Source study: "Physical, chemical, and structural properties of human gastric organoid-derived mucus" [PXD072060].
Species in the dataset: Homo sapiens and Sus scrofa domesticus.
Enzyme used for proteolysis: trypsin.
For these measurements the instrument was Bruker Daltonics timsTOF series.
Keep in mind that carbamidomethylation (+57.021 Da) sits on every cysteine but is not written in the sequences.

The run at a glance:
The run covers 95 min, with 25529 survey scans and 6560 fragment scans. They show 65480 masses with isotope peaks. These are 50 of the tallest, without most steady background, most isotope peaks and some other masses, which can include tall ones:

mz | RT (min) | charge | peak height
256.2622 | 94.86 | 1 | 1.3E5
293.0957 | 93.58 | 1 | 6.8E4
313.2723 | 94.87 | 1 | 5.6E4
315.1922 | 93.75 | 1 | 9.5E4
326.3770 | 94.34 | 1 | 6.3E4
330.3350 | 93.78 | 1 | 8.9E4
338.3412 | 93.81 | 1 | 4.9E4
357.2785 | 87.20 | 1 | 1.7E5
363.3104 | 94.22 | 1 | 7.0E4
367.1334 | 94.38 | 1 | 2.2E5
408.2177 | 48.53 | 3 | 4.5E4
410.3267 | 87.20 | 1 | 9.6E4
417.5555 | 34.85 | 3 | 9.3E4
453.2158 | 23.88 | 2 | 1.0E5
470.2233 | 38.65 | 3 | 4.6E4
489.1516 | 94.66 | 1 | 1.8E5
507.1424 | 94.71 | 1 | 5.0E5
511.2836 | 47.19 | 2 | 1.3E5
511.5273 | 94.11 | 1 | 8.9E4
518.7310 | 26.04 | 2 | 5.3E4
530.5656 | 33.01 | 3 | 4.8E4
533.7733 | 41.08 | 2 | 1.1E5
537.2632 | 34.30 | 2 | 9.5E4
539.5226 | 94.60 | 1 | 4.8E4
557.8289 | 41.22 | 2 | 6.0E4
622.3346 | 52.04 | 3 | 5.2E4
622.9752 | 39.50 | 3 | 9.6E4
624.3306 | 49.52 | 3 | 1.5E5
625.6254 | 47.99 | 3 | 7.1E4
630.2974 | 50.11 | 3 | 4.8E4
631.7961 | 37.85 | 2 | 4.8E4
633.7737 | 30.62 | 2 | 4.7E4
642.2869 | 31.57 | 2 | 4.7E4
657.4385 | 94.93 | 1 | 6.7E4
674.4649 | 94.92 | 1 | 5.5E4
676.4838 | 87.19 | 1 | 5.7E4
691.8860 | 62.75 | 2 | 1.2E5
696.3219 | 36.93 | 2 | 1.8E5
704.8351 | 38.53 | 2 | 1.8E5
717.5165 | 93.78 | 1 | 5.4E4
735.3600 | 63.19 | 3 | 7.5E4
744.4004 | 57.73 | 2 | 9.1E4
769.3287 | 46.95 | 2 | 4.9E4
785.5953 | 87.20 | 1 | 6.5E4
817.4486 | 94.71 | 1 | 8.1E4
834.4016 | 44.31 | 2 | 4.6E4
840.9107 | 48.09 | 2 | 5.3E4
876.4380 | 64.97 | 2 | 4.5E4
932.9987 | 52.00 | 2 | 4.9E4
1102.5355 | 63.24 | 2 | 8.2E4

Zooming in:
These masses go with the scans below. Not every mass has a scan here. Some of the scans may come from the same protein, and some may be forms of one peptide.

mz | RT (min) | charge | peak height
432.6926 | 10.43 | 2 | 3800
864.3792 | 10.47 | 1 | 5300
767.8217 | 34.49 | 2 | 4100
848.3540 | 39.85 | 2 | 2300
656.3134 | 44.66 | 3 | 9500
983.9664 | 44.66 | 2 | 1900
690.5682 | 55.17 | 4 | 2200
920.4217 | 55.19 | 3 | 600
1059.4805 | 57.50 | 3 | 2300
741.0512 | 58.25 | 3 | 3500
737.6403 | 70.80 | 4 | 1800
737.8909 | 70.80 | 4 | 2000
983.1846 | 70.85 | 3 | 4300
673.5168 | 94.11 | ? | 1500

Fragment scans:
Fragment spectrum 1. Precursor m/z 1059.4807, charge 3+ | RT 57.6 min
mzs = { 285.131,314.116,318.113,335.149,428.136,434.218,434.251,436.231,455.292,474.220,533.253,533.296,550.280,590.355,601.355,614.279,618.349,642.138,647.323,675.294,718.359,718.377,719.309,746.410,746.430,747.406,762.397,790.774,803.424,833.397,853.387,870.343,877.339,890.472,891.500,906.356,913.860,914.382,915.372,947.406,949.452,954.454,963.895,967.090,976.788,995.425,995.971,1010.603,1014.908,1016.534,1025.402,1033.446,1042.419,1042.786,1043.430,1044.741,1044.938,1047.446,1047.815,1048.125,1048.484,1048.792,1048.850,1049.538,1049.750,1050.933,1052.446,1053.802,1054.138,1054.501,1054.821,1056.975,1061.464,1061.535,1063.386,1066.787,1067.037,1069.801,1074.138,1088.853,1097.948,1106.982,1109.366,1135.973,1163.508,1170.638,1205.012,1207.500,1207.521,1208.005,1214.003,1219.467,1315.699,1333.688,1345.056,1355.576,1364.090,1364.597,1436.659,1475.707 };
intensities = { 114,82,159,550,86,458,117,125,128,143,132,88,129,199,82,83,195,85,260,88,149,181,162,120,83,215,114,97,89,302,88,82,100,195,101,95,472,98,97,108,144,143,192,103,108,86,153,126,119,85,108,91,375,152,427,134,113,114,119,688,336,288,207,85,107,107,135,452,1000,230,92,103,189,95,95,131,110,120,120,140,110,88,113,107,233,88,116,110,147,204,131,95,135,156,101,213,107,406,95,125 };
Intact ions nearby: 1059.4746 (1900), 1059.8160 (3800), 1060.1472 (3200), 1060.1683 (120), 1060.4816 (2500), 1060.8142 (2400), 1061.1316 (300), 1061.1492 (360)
Explained peaks:
ion	m/z
y2 +CR	335.149
y3 +V	434.218
y4 +V	533.296
y5 +N	647.323
y6 +A	718.359
y7 +D	833.397
y8++ +N	474.220
y9 +T	1048.484
y10 +D	1163.508
y11++ +W	675.294
y15++	913.860
y18++ +GTV	1042.419
y21++ +GSW	1207.500
y21++ 13C	1208.005
Candidate: VEVLYRGSWGTVCDDSWDTNDANVVCR at M+3
How sure: near certain

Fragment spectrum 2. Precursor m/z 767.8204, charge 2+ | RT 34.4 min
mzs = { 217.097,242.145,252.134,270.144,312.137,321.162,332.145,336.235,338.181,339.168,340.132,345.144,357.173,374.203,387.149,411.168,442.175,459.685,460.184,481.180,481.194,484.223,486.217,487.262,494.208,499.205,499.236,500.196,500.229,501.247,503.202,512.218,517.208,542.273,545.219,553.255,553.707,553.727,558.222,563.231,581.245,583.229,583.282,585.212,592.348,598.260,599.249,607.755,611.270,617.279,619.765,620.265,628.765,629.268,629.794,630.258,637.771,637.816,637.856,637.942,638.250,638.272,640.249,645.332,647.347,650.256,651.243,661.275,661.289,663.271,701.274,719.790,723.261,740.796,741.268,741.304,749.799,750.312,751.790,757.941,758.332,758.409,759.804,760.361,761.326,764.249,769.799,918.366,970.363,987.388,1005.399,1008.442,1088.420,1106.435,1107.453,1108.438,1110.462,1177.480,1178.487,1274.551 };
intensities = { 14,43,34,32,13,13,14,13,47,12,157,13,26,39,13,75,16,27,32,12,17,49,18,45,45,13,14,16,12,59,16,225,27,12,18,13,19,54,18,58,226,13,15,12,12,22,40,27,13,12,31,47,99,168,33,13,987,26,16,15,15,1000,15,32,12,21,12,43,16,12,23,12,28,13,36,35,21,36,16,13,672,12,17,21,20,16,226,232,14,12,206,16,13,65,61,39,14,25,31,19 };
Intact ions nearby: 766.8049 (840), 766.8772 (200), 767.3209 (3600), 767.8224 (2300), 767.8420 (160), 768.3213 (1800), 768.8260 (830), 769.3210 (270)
Explained peaks:
ion	m/z
y2 +YR	338.181
y3 +Y	501.247
y4 +C	661.275
y5 +P	758.332
y6 +C	918.366
y6++	459.685
y7 +S	1005.399
y7++	503.202
y8 +T	1106.435
y8++	553.727
y9 +A	1177.480
y10 +P	1274.551
y10++	637.771
y3-NH3	484.223
y5-NH3	741.304
y7-H2O	987.388
y8-H2O	1088.420
y8-NH3++	545.219
y10-H2O++	628.765
b6-H2O	598.260
int. PAT-H2O	252.134
int. PAT	270.144
int. PATSC	517.208
y6++ 13C	460.184
y10-H2O++ 13C	629.268
y9 13C	1178.487
Candidate: CVPATSCPCYYR at M+1
How sure: near certain

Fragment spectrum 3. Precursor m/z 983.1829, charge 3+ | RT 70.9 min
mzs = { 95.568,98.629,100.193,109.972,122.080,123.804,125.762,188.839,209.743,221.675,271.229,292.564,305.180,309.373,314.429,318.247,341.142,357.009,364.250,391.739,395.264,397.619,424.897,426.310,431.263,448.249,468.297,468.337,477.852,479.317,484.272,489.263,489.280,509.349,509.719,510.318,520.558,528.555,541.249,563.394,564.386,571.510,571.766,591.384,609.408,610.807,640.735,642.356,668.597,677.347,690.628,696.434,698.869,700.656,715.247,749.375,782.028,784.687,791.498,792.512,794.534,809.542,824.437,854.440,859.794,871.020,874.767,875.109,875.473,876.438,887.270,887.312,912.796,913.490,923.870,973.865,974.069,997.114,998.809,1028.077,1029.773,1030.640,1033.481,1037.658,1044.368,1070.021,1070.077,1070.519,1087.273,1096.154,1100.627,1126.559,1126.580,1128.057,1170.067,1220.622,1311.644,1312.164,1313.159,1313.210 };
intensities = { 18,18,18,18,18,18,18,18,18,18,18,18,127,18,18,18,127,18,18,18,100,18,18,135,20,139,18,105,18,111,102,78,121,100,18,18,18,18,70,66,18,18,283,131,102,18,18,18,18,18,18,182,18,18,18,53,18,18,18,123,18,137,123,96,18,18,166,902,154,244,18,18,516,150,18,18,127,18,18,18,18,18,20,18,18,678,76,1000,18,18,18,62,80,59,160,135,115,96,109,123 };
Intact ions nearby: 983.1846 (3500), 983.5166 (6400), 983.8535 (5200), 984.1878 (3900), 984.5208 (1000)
Explained peaks:
ion	m/z
y3 +GTK	305.180
y5 +PS	489.263
y10++	571.766
y19++	1070.021
y20++ +I	1126.559
y21++ +S	1170.067
y24++ +PSV	1311.644
y24+++	874.767
b6	609.408
b7 +S	696.434
b6-H2O	591.384
b8-H2O	791.498
b24-H2O++	1313.159
int. AFLV	431.263
y19++ 13C	1070.519
Candidate: VLLPSVSIPQDPEAFLVCEVQHPSGTK
How sure: very likely

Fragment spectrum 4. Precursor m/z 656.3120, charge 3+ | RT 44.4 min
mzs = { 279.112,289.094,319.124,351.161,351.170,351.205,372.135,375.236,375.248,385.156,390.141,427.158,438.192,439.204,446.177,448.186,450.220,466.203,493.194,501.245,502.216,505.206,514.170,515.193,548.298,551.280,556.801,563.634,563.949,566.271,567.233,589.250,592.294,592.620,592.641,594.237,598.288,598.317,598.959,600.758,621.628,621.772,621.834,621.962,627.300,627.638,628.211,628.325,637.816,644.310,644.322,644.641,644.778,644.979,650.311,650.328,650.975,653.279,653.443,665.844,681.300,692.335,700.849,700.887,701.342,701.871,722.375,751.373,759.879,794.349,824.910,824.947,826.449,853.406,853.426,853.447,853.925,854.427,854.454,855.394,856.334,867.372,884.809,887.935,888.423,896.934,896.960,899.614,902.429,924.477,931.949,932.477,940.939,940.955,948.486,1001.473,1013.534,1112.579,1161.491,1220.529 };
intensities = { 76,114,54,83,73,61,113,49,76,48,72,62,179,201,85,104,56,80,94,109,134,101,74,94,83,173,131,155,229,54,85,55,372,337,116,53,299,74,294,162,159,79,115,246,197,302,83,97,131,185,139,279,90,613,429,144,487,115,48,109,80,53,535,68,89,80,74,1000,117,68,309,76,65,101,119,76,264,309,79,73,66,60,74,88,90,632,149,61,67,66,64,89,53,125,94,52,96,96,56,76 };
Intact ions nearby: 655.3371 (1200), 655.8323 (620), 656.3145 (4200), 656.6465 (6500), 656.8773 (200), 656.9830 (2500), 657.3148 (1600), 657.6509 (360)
Explained peaks:
ion	m/z
y9	1013.534
y10 +V	1112.579
y10++	556.801
y12++ +CQ	700.849
y13++ +T	751.373
y14++ +F	824.910
y15++ +G	853.406
y16++ +S	896.934
y16+++	598.288
y17+++ +S	627.300
b4	319.124
b5 +F	466.203
b6 +T	567.233
y10-NH3++	548.298
y12-NH3++	692.335
y16-H2O++	887.935
y16-NH3++	888.423
y17-NH3++	931.949
b5-H2O	448.186
p-H2O+++	650.311
y17+++ 13C	627.638
Candidate: SSSGFTCQVTHEGTIVEK
How sure: very likely

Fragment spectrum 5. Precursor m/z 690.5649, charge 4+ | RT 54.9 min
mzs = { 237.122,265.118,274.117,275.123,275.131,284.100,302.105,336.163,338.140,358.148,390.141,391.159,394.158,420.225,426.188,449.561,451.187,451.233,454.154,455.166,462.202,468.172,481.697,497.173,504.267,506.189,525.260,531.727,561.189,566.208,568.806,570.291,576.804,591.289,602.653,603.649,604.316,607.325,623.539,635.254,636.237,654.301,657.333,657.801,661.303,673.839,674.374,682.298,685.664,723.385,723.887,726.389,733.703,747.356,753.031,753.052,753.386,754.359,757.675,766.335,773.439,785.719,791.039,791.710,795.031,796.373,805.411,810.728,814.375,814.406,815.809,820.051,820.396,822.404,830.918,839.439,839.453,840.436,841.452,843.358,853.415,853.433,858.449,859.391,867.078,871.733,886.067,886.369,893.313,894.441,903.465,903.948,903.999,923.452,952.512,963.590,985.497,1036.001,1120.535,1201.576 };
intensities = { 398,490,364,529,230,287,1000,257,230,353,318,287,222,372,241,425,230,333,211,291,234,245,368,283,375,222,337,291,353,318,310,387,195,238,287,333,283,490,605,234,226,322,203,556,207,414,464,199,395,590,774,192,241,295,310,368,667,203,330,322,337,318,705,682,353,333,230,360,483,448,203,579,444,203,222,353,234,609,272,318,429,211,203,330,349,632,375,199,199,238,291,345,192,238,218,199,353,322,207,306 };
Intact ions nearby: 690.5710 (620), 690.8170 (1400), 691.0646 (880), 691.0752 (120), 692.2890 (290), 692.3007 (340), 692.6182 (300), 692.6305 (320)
Explained peaks:
ion	m/z
y7	839.439
y7++	420.225
y8 +L	952.512
y10++ +EA	576.804
y12++ +GH	673.839
y12+++	449.561
y13++ +V	723.385
y16++ +TCV	903.465
y19+++ +ETY	733.703
y21+++ +DG	791.039
y22+++ +S	820.051
b5	561.189
y7-NH3	822.404
y16-H2O++	894.441
b2-H2O	284.100
a2	274.117
y13++ 13C	723.887
Candidate: DWSDGETYTCVVGHEALPHTVTER
How sure: very likely

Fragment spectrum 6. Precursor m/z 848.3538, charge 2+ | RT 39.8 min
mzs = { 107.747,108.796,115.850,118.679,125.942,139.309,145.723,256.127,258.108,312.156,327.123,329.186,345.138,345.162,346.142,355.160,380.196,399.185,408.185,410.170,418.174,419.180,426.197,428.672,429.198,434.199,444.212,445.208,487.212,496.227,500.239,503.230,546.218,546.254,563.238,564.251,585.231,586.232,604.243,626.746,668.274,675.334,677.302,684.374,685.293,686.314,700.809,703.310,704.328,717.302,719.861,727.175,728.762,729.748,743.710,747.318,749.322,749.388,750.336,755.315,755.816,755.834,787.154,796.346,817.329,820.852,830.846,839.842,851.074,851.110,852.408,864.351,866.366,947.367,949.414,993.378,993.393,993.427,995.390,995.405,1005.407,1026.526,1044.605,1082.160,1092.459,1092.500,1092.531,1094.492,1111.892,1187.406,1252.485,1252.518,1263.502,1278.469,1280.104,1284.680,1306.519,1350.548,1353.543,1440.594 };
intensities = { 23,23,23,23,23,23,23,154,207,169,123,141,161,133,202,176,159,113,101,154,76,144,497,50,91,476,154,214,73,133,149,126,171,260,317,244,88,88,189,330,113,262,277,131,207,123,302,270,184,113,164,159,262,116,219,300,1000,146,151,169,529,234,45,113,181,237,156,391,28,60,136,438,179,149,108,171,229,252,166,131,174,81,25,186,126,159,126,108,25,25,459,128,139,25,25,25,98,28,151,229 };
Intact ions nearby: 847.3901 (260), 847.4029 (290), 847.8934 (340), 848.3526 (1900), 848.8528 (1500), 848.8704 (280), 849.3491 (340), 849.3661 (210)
Explained peaks:
ion	m/z
y4	434.199
y5 +E	563.238
y6 +W	749.322
y7 +D	864.351
y8 +E	993.393
y9 +V	1092.459
y10 +C	1252.485
y10++	626.746
y13++ +ASV	755.315
b3 +GEA	258.108
b4 +S	345.138
b5 +V	444.212
b6 +C	604.243
b7 +V	703.310
b9 +ED	947.367
y5-NH3	546.218
b5-H2O	426.197
b6-H2O	586.232
b7-H2O	685.293
p-NH3++	839.842
int. ASVC	418.174
Candidate: GEASVCVEDWESGDR
How sure: near certain

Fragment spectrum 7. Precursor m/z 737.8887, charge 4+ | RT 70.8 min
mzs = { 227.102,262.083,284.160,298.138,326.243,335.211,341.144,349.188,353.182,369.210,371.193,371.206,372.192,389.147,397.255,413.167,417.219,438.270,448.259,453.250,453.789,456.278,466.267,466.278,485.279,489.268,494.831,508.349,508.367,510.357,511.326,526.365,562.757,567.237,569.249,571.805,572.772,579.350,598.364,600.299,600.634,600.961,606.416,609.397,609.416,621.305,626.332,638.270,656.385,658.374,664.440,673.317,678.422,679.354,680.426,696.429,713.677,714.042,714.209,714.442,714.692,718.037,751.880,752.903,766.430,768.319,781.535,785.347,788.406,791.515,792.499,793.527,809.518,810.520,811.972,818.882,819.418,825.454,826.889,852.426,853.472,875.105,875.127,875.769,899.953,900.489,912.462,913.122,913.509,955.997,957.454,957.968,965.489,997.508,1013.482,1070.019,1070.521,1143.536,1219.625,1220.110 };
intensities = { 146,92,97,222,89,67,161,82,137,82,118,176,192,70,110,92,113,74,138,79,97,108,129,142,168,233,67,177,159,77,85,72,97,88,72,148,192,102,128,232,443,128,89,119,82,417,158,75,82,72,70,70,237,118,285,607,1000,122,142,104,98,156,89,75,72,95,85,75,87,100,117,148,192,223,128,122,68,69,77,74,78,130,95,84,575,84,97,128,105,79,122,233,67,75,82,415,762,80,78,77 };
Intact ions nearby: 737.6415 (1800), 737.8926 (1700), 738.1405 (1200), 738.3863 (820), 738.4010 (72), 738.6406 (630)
Explained peaks:
ion	m/z
y5	489.268
y6 +H	626.332
y11++	621.305
y16++	899.953
y16+++	600.299
y17++ +D	957.454
y19++ +PQ	1070.019
y19+++	713.677
y22++ +VSI	1219.625
y25+++ +LPS	912.462
b3 +VLL	326.243
b6 +PSV	609.397
b7 +S	696.429
b8 +I	809.518
y10-H2O++	562.757
b7-H2O	678.422
b8-H2O	791.515
int. PSV	284.160
int. PEA	298.138
int. PQD	341.144
int. PSVS	371.193
int. VCE	389.147
int. DPEA	413.167
y16+++ 13C	600.634
b8 13C	810.520
y19++ 13C	1070.521
Candidate: VLLPSVSIPQDPEAFLVCEVQHPSGTK at M+1
How sure: very likely

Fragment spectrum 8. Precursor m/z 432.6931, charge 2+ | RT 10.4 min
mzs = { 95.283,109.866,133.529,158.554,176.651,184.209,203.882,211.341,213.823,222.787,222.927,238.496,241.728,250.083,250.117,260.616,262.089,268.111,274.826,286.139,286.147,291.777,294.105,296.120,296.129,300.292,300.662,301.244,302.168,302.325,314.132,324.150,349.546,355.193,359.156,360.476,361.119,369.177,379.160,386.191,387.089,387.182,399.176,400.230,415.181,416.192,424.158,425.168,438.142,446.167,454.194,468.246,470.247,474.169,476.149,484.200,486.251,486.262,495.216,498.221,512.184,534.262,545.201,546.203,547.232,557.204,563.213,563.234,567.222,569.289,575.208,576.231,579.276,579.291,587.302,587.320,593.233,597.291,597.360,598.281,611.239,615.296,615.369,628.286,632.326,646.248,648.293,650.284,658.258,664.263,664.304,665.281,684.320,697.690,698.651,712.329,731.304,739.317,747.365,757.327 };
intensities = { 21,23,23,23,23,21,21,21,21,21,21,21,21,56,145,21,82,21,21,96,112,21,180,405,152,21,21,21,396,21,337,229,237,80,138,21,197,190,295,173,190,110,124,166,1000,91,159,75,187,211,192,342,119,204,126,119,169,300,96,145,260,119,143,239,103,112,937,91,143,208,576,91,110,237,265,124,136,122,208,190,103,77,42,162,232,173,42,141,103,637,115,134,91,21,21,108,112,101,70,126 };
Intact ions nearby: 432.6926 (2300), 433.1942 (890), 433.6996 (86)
Explained peaks:
ion	m/z
y2 +CA	250.083
y5 +PSE	563.213
y6 +T	664.263
b3 +TVT	302.168
b5 +PS	486.251
b6 +E	615.296
y3-H2O	361.119
y5-H2O	545.201
y6-H2O	646.248
b5-H2O	468.246
b6-H2O	597.291
b7-H2O	757.327
a6	587.302
int. TPS	286.139
int. PSE-H2O	296.120
int. PSE	314.132
int. TPSE	415.181
Candidate: TVTPSECA
How sure: very likely

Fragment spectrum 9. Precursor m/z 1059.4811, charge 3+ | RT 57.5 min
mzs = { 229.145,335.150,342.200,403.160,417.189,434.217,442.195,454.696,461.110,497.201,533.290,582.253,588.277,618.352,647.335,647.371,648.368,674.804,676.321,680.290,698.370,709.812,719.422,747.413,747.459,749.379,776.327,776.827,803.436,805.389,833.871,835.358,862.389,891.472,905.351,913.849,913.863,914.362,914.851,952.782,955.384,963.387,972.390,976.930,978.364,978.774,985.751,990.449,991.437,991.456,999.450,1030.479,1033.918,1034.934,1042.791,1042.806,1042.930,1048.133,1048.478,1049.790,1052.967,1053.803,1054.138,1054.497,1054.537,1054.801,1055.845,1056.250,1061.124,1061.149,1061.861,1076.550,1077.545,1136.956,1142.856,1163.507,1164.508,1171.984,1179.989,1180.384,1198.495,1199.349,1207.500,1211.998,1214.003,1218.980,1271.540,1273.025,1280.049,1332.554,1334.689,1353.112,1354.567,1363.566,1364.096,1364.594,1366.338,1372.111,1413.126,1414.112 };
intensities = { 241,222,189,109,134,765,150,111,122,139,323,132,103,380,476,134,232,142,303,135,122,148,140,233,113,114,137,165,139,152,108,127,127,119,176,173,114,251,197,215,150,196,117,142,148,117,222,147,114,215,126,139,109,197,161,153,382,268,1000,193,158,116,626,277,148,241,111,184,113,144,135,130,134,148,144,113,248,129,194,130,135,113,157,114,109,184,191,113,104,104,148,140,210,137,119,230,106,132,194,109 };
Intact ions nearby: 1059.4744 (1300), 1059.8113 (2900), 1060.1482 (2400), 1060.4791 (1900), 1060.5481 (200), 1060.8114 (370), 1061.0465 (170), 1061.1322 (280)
Explained peaks:
ion	m/z
y2 +CR	335.150
y3 +V	434.217
y4 +V	533.290
y5 +N	647.335
y9	1048.478
y10 +D	1163.507
y10++	582.253
y13++ +DSW	776.327
y15++ +CD	913.863
y16++ +V	963.387
y21++	1207.500
y3-NH3	417.189
y9-H2O	1030.479
y11-NH3	1332.554
y12-H2O++	709.812
y15-NH3++	905.351
y18-NH3++	1033.918
y21-H2O++	1198.495
int. EVL	342.200
int. WDT	403.160
y13++ 13C	776.827
y15++ 13C	914.362
y10 13C	1164.508
Candidate: VEVLYRGSWGTVCDDSWDTNDANVVCR at M+3
How sure: very likely

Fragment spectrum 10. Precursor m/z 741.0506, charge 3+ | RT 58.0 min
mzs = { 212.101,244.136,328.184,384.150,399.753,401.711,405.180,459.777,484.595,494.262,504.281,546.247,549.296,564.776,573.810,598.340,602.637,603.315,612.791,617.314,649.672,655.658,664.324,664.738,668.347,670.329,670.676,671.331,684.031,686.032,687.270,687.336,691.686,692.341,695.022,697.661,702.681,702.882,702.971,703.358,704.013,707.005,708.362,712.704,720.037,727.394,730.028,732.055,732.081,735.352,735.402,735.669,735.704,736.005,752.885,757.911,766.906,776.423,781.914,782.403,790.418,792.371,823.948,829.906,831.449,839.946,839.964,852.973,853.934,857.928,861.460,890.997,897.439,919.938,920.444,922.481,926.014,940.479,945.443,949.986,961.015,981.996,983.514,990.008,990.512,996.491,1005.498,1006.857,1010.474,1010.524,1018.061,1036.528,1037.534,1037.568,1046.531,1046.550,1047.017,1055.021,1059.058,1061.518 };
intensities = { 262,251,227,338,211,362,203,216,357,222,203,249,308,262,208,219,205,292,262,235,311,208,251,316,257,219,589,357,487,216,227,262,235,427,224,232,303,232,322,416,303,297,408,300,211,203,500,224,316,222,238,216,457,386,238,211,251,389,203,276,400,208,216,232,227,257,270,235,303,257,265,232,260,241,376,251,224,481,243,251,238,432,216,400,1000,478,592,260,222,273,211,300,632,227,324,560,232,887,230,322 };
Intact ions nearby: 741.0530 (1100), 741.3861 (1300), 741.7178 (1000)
Explained peaks:
ion	m/z
y7	831.449
y19+++	703.358
y18-NH3++	996.491
b13-NH3++	687.336
Candidate: IVCLVLDKSGSM[+15.9949]ATGN[+0.9840]RLNR
How sure: long shot
Close rivals: IVCLVLDKSGSM[+15.9949]ATGNRLN[+0.9840]R - long shot
Same sequence; the site is what is uncertain.

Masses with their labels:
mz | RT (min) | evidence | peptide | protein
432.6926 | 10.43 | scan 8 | TVTPSECA | Ig lambda chain C region (P01846)
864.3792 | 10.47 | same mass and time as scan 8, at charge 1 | TVTPSECA | Ig lambda chain C region (P01846)
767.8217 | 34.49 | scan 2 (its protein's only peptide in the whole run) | CVPATSCPCYYR at M+1 | MUC5AC (rests on one peptide)
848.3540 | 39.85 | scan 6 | GEASVCVEDWESGDR | Ig mu chain C region (A0A8D0WBN2)
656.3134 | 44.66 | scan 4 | SSSGFTCQVTHEGTIVEK | Ig lambda chain C region (P01846)
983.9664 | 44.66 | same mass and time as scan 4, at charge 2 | SSSGFTCQVTHEGTIVEK | Ig lambda chain C region (P01846)
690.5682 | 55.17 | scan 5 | DWSDGETYTCVVGHEALPHTVTER | Ig mu chain C region (A0A8D0WBN2)
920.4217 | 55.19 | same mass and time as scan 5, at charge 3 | DWSDGETYTCVVGHEALPHTVTER | Ig mu chain C region (A0A8D0WBN2)
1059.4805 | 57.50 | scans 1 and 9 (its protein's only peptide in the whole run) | VEVLYRGSWGTVCDDSWDTNDANVVCR at M+3 | DMBT1 (rests on one peptide)
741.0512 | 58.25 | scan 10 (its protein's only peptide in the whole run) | IVCLVLDKSGSM[+15.9949]ATGN[+0.9840]RLNR (only a guess) | CLCA1, if the peptide is right (rests on one peptide)
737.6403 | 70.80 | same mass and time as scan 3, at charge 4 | VLLPSVSIPQDPEAFLVCEVQHPSGTK | Ig mu chain C region (A0A8D0WBN2)
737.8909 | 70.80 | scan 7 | VLLPSVSIPQDPEAFLVCEVQHPSGTK at M+1 | Ig mu chain C region (A0A8D0WBN2)
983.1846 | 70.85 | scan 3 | VLLPSVSIPQDPEAFLVCEVQHPSGTK | Ig mu chain C region (A0A8D0WBN2)
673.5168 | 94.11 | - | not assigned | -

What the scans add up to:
- Scans 3, 5, 6 and 7: 3 peptides of Ig mu chain C region (A0A8D0WBN2, Sus scrofa). These scans cover residues 258-284, 472-486 and 592-615 of its 662 residues.
- Scans 4 and 8: 2 peptides of Ig lambda chain C region (P01846, Sus scrofa). These scans cover residues 80-105 of its 105 residues.